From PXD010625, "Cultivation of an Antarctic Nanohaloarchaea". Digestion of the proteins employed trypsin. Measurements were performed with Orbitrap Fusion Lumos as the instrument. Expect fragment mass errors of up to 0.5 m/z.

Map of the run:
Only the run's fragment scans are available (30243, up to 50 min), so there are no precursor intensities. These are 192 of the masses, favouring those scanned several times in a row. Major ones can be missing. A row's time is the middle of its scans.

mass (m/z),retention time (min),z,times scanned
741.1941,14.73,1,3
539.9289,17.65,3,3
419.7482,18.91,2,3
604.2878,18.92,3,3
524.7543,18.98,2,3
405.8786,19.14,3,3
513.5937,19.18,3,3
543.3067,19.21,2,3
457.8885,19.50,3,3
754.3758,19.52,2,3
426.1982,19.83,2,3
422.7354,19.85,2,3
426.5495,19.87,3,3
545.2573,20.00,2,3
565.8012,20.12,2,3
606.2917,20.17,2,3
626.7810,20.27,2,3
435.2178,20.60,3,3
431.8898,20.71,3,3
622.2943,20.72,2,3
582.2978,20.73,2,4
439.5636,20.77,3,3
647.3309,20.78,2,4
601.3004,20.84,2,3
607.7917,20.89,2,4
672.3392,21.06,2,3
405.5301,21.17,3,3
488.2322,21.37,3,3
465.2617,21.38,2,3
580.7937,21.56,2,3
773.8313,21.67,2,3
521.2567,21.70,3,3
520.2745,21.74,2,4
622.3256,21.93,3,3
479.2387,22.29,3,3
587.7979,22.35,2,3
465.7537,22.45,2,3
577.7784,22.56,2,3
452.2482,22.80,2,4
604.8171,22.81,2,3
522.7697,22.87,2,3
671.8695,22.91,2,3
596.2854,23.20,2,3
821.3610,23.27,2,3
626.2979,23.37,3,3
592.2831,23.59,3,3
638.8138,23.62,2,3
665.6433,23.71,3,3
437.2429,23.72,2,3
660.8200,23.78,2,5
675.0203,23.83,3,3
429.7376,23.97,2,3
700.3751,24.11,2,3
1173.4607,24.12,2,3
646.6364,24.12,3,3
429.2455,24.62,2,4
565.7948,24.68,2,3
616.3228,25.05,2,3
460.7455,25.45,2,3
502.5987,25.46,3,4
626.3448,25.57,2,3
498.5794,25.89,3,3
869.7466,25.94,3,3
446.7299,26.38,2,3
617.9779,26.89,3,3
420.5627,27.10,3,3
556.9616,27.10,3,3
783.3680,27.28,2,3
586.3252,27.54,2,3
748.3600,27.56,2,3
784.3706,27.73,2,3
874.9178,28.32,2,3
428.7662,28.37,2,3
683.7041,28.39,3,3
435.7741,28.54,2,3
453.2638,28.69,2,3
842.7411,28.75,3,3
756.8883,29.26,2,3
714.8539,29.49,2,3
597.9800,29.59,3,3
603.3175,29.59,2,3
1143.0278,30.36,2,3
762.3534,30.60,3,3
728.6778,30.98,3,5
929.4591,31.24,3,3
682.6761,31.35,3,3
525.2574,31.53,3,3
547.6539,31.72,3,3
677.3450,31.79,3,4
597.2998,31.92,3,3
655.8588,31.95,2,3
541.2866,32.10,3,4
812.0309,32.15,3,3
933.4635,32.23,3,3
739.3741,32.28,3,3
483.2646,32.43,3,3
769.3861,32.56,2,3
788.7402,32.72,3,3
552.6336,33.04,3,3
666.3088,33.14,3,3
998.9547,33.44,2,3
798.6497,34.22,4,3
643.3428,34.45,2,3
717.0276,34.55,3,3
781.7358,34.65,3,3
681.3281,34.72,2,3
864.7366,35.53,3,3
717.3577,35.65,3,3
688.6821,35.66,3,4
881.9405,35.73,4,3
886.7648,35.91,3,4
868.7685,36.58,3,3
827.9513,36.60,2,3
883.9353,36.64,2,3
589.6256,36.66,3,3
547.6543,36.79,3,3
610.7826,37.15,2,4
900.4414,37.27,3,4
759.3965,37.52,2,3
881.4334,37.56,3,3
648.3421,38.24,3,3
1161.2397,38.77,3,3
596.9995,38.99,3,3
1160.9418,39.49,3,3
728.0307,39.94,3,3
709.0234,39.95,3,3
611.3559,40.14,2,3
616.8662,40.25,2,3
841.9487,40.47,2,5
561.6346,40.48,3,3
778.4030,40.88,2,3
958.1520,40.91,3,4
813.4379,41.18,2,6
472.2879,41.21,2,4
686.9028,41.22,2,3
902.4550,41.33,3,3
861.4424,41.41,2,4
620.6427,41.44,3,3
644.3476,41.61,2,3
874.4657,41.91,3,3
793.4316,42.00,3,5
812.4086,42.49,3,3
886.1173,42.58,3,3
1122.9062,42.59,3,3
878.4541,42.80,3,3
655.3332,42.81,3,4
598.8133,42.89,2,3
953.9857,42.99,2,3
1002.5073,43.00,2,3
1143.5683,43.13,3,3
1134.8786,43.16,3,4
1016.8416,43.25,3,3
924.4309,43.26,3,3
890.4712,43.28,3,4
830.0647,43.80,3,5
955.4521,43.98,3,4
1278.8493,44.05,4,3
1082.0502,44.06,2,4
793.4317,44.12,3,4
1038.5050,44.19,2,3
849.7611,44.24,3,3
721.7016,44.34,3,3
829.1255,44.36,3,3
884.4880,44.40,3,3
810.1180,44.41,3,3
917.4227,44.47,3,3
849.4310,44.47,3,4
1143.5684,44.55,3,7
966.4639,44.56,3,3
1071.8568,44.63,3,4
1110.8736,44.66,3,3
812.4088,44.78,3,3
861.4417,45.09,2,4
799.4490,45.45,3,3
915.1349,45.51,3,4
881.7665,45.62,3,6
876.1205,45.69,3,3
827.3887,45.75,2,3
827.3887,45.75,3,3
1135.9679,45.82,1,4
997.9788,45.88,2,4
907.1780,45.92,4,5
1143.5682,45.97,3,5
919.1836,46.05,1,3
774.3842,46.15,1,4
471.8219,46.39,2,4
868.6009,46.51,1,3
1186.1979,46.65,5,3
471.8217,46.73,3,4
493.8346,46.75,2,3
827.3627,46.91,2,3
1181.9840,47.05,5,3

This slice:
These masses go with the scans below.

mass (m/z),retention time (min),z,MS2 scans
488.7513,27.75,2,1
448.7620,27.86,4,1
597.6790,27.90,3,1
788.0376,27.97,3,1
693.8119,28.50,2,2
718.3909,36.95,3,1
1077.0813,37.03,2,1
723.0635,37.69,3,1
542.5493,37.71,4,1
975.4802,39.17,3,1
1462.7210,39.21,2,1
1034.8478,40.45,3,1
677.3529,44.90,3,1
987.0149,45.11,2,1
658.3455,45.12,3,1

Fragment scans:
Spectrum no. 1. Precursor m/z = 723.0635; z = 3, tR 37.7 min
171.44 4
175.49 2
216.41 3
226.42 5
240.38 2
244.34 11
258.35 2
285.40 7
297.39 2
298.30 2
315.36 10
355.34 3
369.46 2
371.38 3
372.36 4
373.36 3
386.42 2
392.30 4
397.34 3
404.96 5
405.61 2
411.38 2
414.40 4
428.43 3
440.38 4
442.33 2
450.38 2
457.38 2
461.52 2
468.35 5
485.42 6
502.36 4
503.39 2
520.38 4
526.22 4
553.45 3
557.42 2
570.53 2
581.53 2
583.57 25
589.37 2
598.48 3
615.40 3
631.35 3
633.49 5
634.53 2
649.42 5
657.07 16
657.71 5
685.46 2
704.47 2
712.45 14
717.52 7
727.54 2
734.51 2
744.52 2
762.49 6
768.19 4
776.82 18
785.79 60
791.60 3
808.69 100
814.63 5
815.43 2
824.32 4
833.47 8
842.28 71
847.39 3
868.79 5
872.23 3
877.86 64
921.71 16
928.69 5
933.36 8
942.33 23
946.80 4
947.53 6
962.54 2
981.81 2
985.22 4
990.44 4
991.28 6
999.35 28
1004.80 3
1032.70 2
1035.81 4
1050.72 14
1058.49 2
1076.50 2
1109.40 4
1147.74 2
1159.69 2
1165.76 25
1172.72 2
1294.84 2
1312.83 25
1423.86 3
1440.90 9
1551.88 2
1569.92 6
Best hit: GINEALEQFDEIPK[+14.0157]PVVVR
Posterior probability: 75%
Labelled peaks:
* 808.69 = y7
* 404.96 = y7^2+
* 921.71 = y8 +I
* 461.52 = y8^2+
* 1050.72 = y9 +E
* 1165.76 = y10 +D
* 583.57 = y10^2+
* 1312.83 = y11 +F
* 657.07 = y11^2+
* 1440.90 = y12 +Q
* 1569.92 = y13 +E
* 785.79 = y13^2+
* 842.28 = y14^2+ +L
* 877.86 = y15^2+ +A
* 942.33 = y16^2+ +E
* 999.35 = y17^2+ +N
* 414.40 = b4
* 485.42 = b5 +A
* 598.48 = b6 +L
* 727.54 = b7 +E
* 947.53 = b17^2+
* 355.34 = y3-H2O
* 1032.70 = y9-H2O
* 1423.86 = y12-NH3
* 933.36 = y16-H2O^2+
* 397.34 = b4-NH3
* 468.35 = b5-NH3
* 776.82 = y13-H2O^2+ or y13-NH3^2+

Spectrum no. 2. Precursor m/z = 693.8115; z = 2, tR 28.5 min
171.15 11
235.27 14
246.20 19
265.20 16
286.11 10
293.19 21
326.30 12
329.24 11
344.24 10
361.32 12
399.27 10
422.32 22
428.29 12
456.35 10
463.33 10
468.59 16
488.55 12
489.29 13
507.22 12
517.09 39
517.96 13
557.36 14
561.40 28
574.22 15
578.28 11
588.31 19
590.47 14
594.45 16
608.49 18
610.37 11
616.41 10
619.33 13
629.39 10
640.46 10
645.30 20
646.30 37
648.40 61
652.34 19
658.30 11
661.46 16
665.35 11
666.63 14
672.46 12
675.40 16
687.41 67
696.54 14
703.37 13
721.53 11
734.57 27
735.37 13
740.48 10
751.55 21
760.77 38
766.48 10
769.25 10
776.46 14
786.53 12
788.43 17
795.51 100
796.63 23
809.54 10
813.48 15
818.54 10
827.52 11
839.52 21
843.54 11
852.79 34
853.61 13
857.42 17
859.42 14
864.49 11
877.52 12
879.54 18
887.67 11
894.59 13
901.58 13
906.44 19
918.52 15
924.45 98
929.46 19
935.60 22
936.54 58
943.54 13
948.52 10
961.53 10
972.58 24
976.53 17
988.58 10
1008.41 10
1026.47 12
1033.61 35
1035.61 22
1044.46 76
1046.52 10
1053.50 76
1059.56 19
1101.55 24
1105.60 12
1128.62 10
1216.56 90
Best hit: AVYEEFSAEDAR
Posterior probability: 99%
Labelled peaks:
* 246.20 = y2 +AR
* 361.32 = y3 +D
* 561.40 = y5 +AE
* 648.40 = y6 +S
* 795.51 = y7 +F
* 924.45 = y8 +E
* 1053.50 = y9 +E
* 1216.56 = y10 +Y
* 171.15 = b2 +AV
* 463.33 = b4 +YE
* 1026.47 = b9
* 344.24 = y3-NH3
* 906.44 = y8-H2O
* 796.63 = y7 isotope

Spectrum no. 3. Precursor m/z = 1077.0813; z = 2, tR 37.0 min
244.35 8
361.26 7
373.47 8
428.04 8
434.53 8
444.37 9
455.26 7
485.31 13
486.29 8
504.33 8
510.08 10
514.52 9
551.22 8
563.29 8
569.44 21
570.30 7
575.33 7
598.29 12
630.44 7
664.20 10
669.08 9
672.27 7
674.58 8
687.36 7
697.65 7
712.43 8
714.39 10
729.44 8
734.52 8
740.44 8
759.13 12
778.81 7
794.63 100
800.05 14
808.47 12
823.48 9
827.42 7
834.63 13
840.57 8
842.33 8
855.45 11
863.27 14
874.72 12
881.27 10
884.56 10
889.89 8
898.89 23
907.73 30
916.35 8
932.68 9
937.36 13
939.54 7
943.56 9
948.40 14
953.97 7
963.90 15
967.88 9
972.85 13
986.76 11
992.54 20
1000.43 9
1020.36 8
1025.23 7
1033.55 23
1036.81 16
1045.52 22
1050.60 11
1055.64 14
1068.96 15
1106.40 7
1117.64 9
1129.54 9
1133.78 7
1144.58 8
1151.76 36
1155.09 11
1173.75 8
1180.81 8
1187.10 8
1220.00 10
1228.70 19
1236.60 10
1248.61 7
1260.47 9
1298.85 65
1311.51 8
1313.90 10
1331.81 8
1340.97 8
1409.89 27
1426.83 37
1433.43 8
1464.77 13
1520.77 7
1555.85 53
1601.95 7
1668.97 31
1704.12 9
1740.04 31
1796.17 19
Best hit: GINEALEQFDEIPKPVVVR
Posterior probability: 99%
Labelled peaks:
* 373.47 = y3 +VVR
* 569.44 = y5 +PV
* 697.65 = y6 +K
* 794.63 = y7 +P
* 907.73 = y8 +I
* 1036.81 = y9 +E
* 1151.76 = y10 +D
* 1298.85 = y11 +F
* 1426.83 = y12 +Q
* 1555.85 = y13 +E
* 1668.97 = y14 +L
* 1740.04 = y15 +A
* 485.31 = b5
* 598.29 = b6 +L
* 855.45 = b8 +EQ
* 1117.64 = b10 +FD
* 510.08 = y9-H2O^2+
* 1133.78 = y10-H2O
* 1409.89 = y12-NH3
* 1228.70 = b11-H2O
* 827.42 = a8
* 1331.81 = a12

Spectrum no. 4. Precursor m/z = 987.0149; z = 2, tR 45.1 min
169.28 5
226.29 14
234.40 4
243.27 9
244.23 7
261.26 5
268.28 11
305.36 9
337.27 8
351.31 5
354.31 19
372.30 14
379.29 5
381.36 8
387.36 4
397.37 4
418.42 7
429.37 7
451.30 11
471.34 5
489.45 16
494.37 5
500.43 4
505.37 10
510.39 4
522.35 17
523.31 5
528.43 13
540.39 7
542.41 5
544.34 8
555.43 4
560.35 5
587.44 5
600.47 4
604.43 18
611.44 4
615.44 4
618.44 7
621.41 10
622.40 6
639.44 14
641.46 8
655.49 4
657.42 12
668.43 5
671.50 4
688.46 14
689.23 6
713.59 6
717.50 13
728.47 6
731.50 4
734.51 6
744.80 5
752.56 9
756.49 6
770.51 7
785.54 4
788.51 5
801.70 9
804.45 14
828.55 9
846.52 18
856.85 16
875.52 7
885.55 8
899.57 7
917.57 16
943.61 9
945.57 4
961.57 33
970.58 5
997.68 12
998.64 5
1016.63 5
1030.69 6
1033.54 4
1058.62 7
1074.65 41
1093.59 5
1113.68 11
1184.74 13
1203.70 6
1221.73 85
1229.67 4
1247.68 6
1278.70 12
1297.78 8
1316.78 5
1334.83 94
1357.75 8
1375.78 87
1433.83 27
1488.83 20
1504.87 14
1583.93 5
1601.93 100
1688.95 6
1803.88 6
Best hit: ENQPAVLFIDEIDAIASK
Posterior probability: 99%
Labelled peaks:
* 305.36 = y3 +ASK
* 418.42 = y4 +I
* 489.45 = y5 +A
* 604.43 = y6 +D
* 717.50 = y7 +I
* 846.52 = y8 +E
* 961.57 = y9 +D
* 1074.65 = y10 +I
* 1221.73 = y11 +F
* 1334.83 = y12 +L
* 1433.83 = y13 +V
* 1504.87 = y14 +A
* 1601.93 = y15 +P
* 801.70 = y15^2+
* 372.30 = b3 +ENQ
* 540.39 = b5 +PA
* 639.44 = b6 +V
* 752.56 = b7 +L
* 899.57 = b8 +F
* 471.34 = y5-H2O
* 587.44 = y6-NH3
* 828.55 = y8-H2O
* 943.61 = y9-H2O
* 1203.70 = y11-H2O
* 1316.78 = y12-H2O
* 1583.93 = y15-H2O
* 226.29 = b2-H2O
* 354.31 = b3-H2O
* 451.30 = b4-H2O
* 522.35 = b5-H2O
* 621.41 = b6-H2O
* 734.51 = b7-H2O

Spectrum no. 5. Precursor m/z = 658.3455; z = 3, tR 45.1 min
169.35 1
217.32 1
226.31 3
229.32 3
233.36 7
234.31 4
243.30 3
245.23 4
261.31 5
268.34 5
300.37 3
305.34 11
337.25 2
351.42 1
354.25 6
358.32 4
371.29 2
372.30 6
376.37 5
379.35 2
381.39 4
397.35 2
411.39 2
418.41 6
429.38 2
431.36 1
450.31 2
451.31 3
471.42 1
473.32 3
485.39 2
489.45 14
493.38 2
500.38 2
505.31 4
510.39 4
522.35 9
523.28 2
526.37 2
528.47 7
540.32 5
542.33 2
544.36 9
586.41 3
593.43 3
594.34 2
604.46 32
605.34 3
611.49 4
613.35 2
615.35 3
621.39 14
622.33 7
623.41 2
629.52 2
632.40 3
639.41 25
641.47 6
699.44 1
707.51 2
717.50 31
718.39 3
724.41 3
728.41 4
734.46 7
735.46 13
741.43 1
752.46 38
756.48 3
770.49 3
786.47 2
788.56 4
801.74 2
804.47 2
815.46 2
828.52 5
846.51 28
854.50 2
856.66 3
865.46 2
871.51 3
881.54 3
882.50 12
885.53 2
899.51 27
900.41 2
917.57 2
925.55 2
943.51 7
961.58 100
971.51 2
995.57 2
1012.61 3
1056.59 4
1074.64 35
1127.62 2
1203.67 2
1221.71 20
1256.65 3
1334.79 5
The same neutral mass as scan 4, at another charge and at about the same time. The peaks in common include scan 4's y6, y7, y8, y9, y10, y11, y12 and y15^2+.
Best hit: ENQPAVLFIDEIDAIASK
Posterior probability: 99%
Labelled peaks:
* 305.34 = y3 +ASK
* 418.41 = y4 +I
* 489.45 = y5 +A
* 245.23 = y5^2+
* 604.46 = y6 +D
* 717.50 = y7 +I
* 846.51 = y8 +E
* 961.58 = y9 +D
* 1074.64 = y10 +I
* 1221.71 = y11 +F
* 1334.79 = y12 +L
* 801.74 = y15^2+ +PAV
* 372.30 = b3 +ENQ
* 540.32 = b5 +PA
* 639.41 = b6 +V
* 752.46 = b7 +L
* 899.51 = b8 +F
* 1012.61 = b9 +I
* 1127.62 = b10 +D
* 1256.65 = b11 +E
* 586.41 = y6-H2O
* 828.52 = y8-H2O
* 943.51 = y9-H2O
* 1203.67 = y11-H2O
* 354.25 = b3-H2O
* 451.31 = b4-H2O
* 522.35 = b5-H2O
* 621.39 = b6-H2O
* 735.46 = b7-NH3
* 881.54 = b8-H2O
* 882.50 = b8-NH3
* 871.51 = a8
* 605.34 = y6 isotope
* 718.39 = y7 isotope
* 900.41 = b8 isotope

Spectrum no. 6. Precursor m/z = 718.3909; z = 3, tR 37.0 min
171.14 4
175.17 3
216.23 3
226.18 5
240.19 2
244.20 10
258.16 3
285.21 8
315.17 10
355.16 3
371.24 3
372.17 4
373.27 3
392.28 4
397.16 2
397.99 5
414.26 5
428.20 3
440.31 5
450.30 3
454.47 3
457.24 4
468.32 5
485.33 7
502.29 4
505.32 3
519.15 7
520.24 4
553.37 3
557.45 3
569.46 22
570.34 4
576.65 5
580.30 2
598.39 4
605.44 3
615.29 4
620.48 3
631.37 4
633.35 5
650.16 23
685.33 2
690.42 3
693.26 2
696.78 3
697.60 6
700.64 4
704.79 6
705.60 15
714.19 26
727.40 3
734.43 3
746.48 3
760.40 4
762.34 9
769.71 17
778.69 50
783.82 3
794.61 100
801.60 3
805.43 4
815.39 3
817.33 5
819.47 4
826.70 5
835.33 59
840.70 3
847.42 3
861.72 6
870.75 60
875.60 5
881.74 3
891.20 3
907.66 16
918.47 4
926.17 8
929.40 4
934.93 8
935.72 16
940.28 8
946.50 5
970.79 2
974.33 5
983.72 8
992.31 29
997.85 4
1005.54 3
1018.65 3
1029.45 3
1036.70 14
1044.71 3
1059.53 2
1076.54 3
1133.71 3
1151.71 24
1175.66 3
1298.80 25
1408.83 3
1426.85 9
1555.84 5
Same neutral mass as scan 3, in a different charge state and at about the same time. The peaks in common include scan 3's y6, y7, y8, y9, y10, y11, y12 and y13.
Best hit: GINEALEQFDEIPKPVVVR
Posterior probability: 99%
Labelled peaks:
* 175.17 = y1 +R
* 569.46 = y5
* 697.60 = y6 +K
* 794.61 = y7 +P
* 907.66 = y8 +I
* 1036.70 = y9 +E
* 1151.71 = y10 +D
* 1298.80 = y11 +F
* 650.16 = y11^2+
* 1426.85 = y12 +Q
* 714.19 = y12^2+
* 1555.84 = y13 +E
* 778.69 = y13^2+
* 835.33 = y14^2+ +L
* 870.75 = y15^2+ +A
* 934.93 = y16^2+ +E
* 992.31 = y17^2+ +N
* 171.14 = b2 +GI
* 285.21 = b3 +N
* 414.26 = b4 +E
* 485.33 = b5 +A
* 598.39 = b6 +L
* 727.40 = b7 +E
* 891.20 = b16^2+
* 769.71 = y13-H2O^2+

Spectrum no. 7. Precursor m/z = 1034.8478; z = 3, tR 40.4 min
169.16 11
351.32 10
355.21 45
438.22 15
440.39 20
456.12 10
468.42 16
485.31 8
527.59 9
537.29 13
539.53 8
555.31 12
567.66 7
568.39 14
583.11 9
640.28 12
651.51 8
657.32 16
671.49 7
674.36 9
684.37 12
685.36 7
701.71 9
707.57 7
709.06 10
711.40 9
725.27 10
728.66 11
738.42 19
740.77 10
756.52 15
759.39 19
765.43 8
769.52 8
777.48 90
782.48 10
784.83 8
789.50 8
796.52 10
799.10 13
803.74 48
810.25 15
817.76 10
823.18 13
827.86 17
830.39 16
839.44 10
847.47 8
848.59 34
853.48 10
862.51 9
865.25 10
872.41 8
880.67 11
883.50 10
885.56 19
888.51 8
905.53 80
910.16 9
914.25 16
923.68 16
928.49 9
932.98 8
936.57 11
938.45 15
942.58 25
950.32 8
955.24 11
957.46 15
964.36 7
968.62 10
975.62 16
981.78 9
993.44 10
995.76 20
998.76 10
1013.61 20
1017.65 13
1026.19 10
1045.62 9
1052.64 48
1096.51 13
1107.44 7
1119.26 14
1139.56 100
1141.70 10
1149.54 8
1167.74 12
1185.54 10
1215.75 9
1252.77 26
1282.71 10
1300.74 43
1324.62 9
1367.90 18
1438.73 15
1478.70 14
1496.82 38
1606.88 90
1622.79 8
Best hit: AAAGTLGDVADATADPVPAADISFGAPLESFGK
Posterior probability: 99%
Labelled peaks:
* 351.32 = y3 +FGK
* 438.22 = y4 +S
* 777.48 = y7 +PLE
* 848.59 = y8 +A
* 905.53 = y9 +G
* 1052.64 = y10 +F
* 1139.56 = y11 +S
* 1252.77 = y12 +I
* 1438.73 = y14 +AD
* 1606.88 = y16 +PA
* 803.74 = y16^2+
* 853.48 = y17^2+ +V
* 1045.62 = y21^2+
* 485.31 = b6
* 657.32 = b8 +GD
* 756.52 = b9 +V
* 942.58 = b11 +AD
* 1013.61 = b12 +A
* 1300.74 = b15 +TAD
* 1496.82 = b17 +PV
* 1026.19 = b23^2+
* 888.51 = y9-NH3
* 1167.74 = b14-H2O
* 1282.71 = b15-H2O
* 1119.26 = b25-H2O^2+
* 1367.90 = y13 or b30-H2O^2+

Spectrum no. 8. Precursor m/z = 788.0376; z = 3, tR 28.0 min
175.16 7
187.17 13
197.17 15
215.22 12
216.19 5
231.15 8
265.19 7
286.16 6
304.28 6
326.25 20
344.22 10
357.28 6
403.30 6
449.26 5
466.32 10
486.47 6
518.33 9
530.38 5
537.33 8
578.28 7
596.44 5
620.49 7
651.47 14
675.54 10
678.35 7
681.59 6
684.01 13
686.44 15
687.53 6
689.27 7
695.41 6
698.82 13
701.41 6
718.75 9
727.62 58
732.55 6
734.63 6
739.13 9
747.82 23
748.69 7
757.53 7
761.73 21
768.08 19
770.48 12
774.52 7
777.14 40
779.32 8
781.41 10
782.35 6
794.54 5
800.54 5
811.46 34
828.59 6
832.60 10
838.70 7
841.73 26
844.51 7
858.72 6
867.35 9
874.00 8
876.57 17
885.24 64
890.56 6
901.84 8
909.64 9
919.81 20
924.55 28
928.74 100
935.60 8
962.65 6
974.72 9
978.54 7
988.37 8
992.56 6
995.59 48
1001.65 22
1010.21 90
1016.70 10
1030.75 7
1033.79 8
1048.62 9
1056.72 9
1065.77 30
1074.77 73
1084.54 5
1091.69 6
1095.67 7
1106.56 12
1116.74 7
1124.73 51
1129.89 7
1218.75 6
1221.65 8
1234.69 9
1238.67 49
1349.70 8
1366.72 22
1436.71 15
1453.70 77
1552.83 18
Best hit: LTEYSSEVSQNEALC[+57.0215]NAYKR
Posterior probability: 99%
Labelled peaks:
* 175.16 = y1 +R
* 466.32 = y3 +YK
* 537.33 = y4 +A
* 651.47 = y5 +N
* 811.46 = y6 +C[+57.0215]
* 924.55 = y7 +L
* 995.59 = y8 +A
* 1124.73 = y9 +E
* 1366.72 = y11 +QN
* 684.01 = y11^2+
* 1453.70 = y12 +S
* 727.62 = y12^2+
* 1552.83 = y13 +V
* 777.14 = y13^2+
* 518.33 = y13^3+
* 841.73 = y14^2+ +E
* 885.24 = y15^2+ +S
* 928.74 = y16^2+ +S
* 1010.21 = y17^2+ +Y
* 1074.77 = y18^2+ +E
* 215.22 = b2 +LT
* 344.22 = b3 +E
* 909.64 = b8
* 1030.75 = b18^2+
* 286.16 = y2-NH3
* 449.26 = y3-NH3
* 1436.71 = y12-NH3
* 832.60 = y14-H2O^2+
* 1065.77 = y18-H2O^2+
* 197.17 = b2-H2O
* 187.17 = a2
* 326.25 = b3-H2O or y5^2+
* 675.54 = b12-H2O^2+ or y11-NH3^2+
* 1106.56 = b10-H2O or y9-H2O
* 1238.67 = y10 or b11

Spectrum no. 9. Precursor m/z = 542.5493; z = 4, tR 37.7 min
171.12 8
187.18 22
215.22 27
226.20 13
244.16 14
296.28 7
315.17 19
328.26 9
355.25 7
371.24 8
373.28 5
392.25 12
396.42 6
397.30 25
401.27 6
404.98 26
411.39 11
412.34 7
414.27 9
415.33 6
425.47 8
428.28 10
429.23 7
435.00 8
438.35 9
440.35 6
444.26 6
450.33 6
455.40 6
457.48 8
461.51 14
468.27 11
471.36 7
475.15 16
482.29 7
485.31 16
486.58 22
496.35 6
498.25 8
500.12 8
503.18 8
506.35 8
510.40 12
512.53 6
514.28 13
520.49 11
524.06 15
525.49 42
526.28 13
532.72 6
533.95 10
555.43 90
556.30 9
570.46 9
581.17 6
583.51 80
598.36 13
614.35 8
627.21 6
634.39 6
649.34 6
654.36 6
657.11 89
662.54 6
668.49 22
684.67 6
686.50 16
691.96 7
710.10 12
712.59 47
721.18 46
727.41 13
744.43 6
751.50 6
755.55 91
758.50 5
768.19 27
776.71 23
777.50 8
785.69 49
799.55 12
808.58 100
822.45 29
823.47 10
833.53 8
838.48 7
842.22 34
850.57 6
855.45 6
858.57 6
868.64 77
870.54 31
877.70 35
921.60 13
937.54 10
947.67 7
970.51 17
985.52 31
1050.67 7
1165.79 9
Against scan 6, this peptide measures about 14.02 Da heavier. Recurring here: that scan's b2, b4, b5, b6 and b7. Moved by the same mass, divided by the ion's charge: scan 6's y7 to 808.58, y8 to 921.60, y9 to 1050.67, y10 to 1165.79, y11^2+ to 657.11.
Best hit: GINEALEQFDEIPK[+14.0157]PVVVR
Posterior probability: 80%
Labelled peaks:
* 373.28 = y3 +VVR
* 187.18 = y3^2+
* 808.58 = y7
* 404.98 = y7^2+
* 921.60 = y8 +I
* 461.51 = y8^2+
* 1050.67 = y9 +E
* 1165.79 = y10 +D
* 583.51 = y10^2+
* 657.11 = y11^2+ +F
* 721.18 = y12^2+ +Q
* 785.69 = y13^2+ +E
* 524.06 = y13^3+
* 842.22 = y14^2+ +L
* 877.70 = y15^2+ +A
* 171.12 = b2 +GI
* 414.27 = b4 +NE
* 485.31 = b5 +A
* 598.36 = b6 +L
* 727.41 = b7 +E
* 855.45 = b8 +Q
* 947.67 = b17^2+
* 355.25 = y3-H2O
* 468.27 = b5-NH3
* 838.48 = b8-NH3

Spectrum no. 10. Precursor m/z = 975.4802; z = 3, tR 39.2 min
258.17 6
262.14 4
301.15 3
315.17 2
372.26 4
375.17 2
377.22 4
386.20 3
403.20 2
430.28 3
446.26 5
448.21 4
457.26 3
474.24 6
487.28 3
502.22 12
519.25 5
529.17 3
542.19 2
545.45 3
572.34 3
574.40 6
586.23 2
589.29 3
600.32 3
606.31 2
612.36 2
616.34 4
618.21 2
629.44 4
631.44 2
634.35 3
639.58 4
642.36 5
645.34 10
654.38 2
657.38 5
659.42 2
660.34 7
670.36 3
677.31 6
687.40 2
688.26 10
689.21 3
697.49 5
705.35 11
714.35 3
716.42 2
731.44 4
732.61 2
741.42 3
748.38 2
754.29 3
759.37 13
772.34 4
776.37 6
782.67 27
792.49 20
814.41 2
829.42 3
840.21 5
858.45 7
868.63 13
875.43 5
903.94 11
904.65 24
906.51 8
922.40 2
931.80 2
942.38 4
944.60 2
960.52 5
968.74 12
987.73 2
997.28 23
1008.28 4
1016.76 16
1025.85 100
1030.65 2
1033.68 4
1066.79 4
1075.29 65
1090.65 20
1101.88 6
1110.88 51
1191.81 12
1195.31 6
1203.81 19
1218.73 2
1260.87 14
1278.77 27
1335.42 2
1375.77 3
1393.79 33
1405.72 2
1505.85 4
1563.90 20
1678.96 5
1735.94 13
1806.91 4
Best hit: AADFNWAVGGEAGDGIDSTGKIFAQALSR
Posterior probability: 99%
Labelled peaks:
* 262.14 = y2 +SR
* 446.26 = y4 +AL
* 574.40 = y5 +Q
* 645.34 = y6 +A
* 792.49 = y7 +F
* 1033.68 = y9 +KI
* 1090.65 = y10 +G
* 1191.81 = y11 +T
* 1278.77 = y12 +S
* 1393.79 = y13 +D
* 1563.90 = y15 +GI
* 782.67 = y15^2+
* 1678.96 = y16 +D
* 840.21 = y16^2+
* 1735.94 = y17 +G
* 868.63 = y17^2+
* 1806.91 = y18 +A
* 903.94 = y18^2+
* 968.74 = y19^2+ +E
* 997.28 = y20^2+ +G
* 1025.85 = y21^2+ +G
* 1075.29 = y22^2+ +V
* 1110.88 = y23^2+ +A
* 1203.81 = y24^2+ +W
* 1260.87 = y25^2+ +N
* 258.17 = b3 +AAD
* 519.25 = b5 +FN
* 705.35 = b6 +W
* 776.37 = b7 +A
* 875.43 = b8 +V
* 502.22 = b5-NH3
* 687.40 = b6-H2O
* 688.26 = b6-NH3
* 759.37 = b7-NH3
* 377.22 = a4
* 748.38 = a7
* 1016.76 = y21-H2O^2+ or y9-NH3
* 689.21 = b6-NH3 isotope

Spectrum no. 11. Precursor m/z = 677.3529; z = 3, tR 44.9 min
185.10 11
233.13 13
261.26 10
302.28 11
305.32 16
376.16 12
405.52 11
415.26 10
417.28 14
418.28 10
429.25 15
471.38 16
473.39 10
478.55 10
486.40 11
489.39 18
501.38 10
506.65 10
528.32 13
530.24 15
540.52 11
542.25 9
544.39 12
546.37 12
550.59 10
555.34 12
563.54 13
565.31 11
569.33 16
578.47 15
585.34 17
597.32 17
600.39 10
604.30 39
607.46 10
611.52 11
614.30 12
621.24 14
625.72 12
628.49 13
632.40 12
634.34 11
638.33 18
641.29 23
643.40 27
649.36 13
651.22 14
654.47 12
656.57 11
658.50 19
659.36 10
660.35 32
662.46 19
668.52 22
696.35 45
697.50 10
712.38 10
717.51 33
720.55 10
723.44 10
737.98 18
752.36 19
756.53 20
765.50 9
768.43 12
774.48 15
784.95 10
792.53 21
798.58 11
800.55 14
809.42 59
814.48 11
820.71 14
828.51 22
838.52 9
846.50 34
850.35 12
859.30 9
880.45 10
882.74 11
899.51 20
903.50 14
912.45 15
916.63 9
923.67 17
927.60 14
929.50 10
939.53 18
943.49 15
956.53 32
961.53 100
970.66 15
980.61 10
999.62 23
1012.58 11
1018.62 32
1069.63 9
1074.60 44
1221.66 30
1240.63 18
Relative to scan 4, this peptide measures about 57.02 Da heavier. Recurring here: that scan's y3, y4, y5, y6, y8, y9, y10 and y11. Shifted by that mass: that scan's b3 to 429.25, b5 to 597.32, b6 to 696.35, b7 to 809.42, b8 to 956.53.
Best hit: [+57.0215]-ENQPAVLFIDEIDAIASK
Posterior probability: 70%
Labelled peaks:
* 305.32 = y3 +ASK
* 418.28 = y4 +I
* 489.39 = y5 +A
* 604.30 = y6 +D
* 846.50 = y8 +EI
* 961.53 = y9 +D
* 1074.60 = y10 +I
* 1221.66 = y11 +F
* 611.52 = y11^2+
* 429.25 = b3 +[+57.0215]-ENQ
* 597.32 = b5 +PA
* 696.35 = b6 +V
* 809.42 = b7 +L
* 956.53 = b8 +F
* 1069.63 = b9 +I
* 828.51 = y8-H2O
* 939.53 = b8-NH3
* 569.33 = a5
* 717.51 = y7 or y13^2+
* 697.50 = b6 isotope

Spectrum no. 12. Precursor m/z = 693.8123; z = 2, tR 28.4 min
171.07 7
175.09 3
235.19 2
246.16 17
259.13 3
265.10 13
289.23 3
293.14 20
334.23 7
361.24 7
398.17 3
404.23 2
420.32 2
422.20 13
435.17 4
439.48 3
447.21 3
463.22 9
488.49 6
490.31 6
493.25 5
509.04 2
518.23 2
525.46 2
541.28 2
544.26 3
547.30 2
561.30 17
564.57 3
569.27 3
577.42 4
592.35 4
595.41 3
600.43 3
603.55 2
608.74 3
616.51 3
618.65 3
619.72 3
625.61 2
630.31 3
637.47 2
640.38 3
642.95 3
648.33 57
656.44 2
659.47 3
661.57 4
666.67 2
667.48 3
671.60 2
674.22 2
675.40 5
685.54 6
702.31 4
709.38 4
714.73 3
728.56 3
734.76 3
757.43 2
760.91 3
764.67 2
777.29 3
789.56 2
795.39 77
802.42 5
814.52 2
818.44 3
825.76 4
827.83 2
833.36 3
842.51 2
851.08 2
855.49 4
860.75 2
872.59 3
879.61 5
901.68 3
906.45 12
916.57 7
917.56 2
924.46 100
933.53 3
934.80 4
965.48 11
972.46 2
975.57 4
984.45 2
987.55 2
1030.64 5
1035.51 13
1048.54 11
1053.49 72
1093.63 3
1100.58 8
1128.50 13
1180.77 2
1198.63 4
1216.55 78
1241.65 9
Same precursor as scan 2 and at about the same time. Recurring here: scan 2's y2, y3, y5, y6, y7, y8, y9 and y10.
Best hit: AVYEEFSAEDAR
Posterior probability: 99%
Labelled peaks:
* 175.09 = y1 +R
* 246.16 = y2 +A
* 361.24 = y3 +D
* 490.31 = y4 +E
* 561.30 = y5 +A
* 648.33 = y6 +S
* 795.39 = y7 +F
* 924.46 = y8 +E
* 1053.49 = y9 +E
* 1216.55 = y10 +Y
* 171.07 = b2 +AV
* 334.23 = b3 +Y
* 463.22 = b4 +E
* 592.35 = b5 +E
* 544.26 = y5-NH3
* 630.31 = y6-H2O
* 906.45 = y8-H2O
* 1035.51 = y9-H2O
* 1198.63 = y10-H2O
* 435.17 = a4

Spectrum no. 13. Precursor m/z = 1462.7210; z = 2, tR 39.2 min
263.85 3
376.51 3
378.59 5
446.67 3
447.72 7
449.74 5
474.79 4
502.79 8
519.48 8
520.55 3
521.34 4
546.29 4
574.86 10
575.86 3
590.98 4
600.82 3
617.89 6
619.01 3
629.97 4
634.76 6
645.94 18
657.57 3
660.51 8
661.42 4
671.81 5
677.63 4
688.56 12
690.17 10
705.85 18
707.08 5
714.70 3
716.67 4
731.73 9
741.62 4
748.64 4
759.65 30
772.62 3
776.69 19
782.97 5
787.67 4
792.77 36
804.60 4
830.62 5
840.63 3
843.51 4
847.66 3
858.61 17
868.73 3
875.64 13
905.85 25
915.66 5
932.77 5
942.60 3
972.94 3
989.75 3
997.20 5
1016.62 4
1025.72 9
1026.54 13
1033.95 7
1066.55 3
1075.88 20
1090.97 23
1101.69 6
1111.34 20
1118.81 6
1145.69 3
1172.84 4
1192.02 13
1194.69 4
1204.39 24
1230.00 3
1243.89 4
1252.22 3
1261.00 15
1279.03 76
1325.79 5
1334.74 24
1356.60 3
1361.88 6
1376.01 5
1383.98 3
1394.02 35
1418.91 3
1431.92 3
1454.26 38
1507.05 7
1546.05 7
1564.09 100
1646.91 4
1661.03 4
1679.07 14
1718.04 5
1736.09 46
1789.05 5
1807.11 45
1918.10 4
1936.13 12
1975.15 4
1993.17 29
The same neutral mass as scan 10, at another charge and at about the same time. Recurring here: scan 10's y13, y15, y16, y17, y17^2+, y18, y20^2+ and y21^2+.
Best hit: AADFNWAVGGEAGDGIDSTGKIFAQALSR
Posterior probability: 90%
Labelled peaks:
* 446.67 = y4
* 792.77 = y7 +FAQ
* 905.85 = y8 +I
* 1033.95 = y9 +K
* 1090.97 = y10 +G
* 1192.02 = y11 +T
* 1279.03 = y12 +S
* 1394.02 = y13 +D
* 1507.05 = y14 +I
* 1564.09 = y15 +G
* 1679.07 = y16 +D
* 1736.09 = y17 +G
* 868.73 = y17^2+
* 1807.11 = y18 +A
* 1936.13 = y19 +E
* 1993.17 = y20 +G
* 997.20 = y20^2+
* 1025.72 = y21^2+ +G
* 519.48 = b5
* 776.69 = b7 +WA
* 875.64 = b8 +V
* 932.77 = b9 +G
* 989.75 = b10 +G
* 1118.81 = b11 +E
* 1361.88 = b14 +AGD
* 1418.91 = b15 +G
* 1646.91 = b17 +ID
* 1546.05 = y15-H2O
* 1661.03 = y16-H2O
* 1718.04 = y17-H2O
* 1789.05 = y18-H2O
* 1918.10 = y19-H2O
* 1975.15 = y20-H2O
* 688.56 = b6-NH3
* 759.65 = b7-NH3
* 858.61 = b8-NH3
* 915.66 = b9-NH3
* 1101.69 = b11-NH3
* 1172.84 = b12-NH3
* 677.63 = a6
* 748.64 = a7
* 847.66 = a8
* 1261.00 = y25^2+ or y12-H2O
* 520.55 = b5 isotope

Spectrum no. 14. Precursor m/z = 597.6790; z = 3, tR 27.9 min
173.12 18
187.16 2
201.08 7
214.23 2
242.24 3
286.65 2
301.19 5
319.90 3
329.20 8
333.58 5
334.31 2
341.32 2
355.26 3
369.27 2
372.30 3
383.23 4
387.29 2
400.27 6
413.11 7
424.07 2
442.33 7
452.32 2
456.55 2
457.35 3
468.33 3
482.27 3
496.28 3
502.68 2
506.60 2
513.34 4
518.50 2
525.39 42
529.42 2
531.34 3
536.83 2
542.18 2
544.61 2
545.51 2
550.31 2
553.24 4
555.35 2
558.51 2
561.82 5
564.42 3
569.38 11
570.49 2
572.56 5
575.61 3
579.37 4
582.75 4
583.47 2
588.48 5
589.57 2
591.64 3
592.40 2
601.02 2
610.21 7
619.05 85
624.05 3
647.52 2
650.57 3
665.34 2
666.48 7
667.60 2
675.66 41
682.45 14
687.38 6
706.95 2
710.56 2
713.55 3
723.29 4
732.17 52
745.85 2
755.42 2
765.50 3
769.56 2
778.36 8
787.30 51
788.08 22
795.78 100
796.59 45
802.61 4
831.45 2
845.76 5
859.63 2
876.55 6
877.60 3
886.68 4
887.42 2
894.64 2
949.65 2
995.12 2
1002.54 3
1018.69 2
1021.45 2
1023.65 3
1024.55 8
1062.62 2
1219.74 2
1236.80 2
Best hit: TVQIIPHVTDDIKRR
Posterior probability: 99%
Labelled peaks:
* 687.38 = y5
* 452.32 = y7^2+ +TD
* 1002.54 = y8 +V
* 1236.80 = y10 +PH
* 619.05 = y10^2+
* 675.66 = y11^2+ +I
* 732.17 = y12^2+ +I
* 795.78 = y13^2+ +Q
* 201.08 = b2 +TV
* 329.20 = b3 +Q
* 173.12 = a2
* 301.19 = a3

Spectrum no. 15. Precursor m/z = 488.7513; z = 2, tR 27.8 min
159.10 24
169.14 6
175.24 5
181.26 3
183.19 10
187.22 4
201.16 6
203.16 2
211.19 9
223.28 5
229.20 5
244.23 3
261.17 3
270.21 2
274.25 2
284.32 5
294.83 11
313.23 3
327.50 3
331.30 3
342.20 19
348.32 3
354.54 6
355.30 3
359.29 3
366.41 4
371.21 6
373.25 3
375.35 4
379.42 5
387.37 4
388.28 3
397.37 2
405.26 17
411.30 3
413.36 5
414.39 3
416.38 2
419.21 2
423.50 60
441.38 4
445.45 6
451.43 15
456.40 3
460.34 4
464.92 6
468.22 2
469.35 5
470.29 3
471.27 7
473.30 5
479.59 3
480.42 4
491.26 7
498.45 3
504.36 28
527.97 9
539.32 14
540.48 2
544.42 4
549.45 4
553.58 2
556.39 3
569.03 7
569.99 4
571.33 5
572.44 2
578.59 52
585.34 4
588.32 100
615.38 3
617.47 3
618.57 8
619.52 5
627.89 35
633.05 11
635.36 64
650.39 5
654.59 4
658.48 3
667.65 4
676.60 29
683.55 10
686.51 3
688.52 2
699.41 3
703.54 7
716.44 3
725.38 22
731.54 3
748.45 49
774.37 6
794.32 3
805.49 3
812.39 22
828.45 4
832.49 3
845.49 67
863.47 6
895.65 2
Best hit: MPIMVGSNK
Posterior probability: 99%
Labelled peaks:
* 261.17 = y2 +NK
* 348.32 = y3 +S
* 405.26 = y4 +G
* 504.36 = y5 +V
* 635.36 = y6 +M
* 748.45 = y7 +I
* 845.49 = y8 +P
* 423.50 = y8^2+
* 229.20 = b2 +MP
* 342.20 = b3 +I
* 473.30 = b4 +M
* 716.44 = b7 +VGS
* 828.45 = y8-NH3
* 211.19 = b2-H2O
* 812.39 = b8-H2O
* 201.16 = a2

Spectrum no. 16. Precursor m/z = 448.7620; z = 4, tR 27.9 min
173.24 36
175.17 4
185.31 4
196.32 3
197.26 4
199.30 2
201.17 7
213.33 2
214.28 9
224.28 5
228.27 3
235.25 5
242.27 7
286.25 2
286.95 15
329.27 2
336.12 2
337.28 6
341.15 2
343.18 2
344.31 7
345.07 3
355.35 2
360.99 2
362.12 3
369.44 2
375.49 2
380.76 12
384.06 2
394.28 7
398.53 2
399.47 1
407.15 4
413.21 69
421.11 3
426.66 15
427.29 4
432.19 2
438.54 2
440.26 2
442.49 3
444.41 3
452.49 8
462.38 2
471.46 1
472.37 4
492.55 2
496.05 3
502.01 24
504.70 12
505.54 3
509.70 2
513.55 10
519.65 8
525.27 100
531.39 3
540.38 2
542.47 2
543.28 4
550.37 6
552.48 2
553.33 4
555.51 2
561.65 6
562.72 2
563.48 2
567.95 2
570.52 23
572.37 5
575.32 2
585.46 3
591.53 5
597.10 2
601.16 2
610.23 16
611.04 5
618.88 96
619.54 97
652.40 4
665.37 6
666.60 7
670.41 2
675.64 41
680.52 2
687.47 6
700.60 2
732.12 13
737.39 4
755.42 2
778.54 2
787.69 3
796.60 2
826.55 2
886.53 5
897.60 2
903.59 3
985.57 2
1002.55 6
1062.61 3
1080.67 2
Best hit: TVQIIPHVTDDIKRR via the M+1 peak
Posterior probability: 99%
Labelled peaks:
* 175.17 = y1 +R
* 572.37 = y4 +IKR
* 286.95 = y4^2+
* 687.47 = y5 +D
* 903.59 = y7 +TD
* 452.49 = y7^2+
* 1002.55 = y8 +V
* 502.01 = y8^2+
* 570.52 = y9^2+ +H
* 380.76 = y9^3+
* 618.88 = y10^2+ +P
* 413.21 = y10^3+
* 675.64 = y11^2+ +I
* 732.12 = y12^2+ +I
* 201.17 = b2 +TV
* 652.40 = b6
* 173.24 = a2

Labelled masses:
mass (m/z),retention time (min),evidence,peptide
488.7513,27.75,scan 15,MPIMVGSNK
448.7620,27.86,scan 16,TVQIIPHVTDDIKRR via the M+1 peak
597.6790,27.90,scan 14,TVQIIPHVTDDIKRR
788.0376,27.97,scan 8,LTEYSSEVSQNEALC[+57.0215]NAYKR
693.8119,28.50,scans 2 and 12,AVYEEFSAEDAR
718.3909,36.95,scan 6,GINEALEQFDEIPKPVVVR
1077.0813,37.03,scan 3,GINEALEQFDEIPKPVVVR
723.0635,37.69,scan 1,GINEALEQFDEIPK[+14.0157]PVVVR (uncertain)
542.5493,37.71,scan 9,GINEALEQFDEIPK[+14.0157]PVVVR (uncertain)
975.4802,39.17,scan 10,AADFNWAVGGEAGDGIDSTGKIFAQALSR
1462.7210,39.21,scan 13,AADFNWAVGGEAGDGIDSTGKIFAQALSR
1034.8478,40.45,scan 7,AAAGTLGDVADATADPVPAADISFGAPLESFGK
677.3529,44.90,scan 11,[+57.0215]-ENQPAVLFIDEIDAIASK (uncertain)
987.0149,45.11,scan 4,ENQPAVLFIDEIDAIASK
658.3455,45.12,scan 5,ENQPAVLFIDEIDAIASK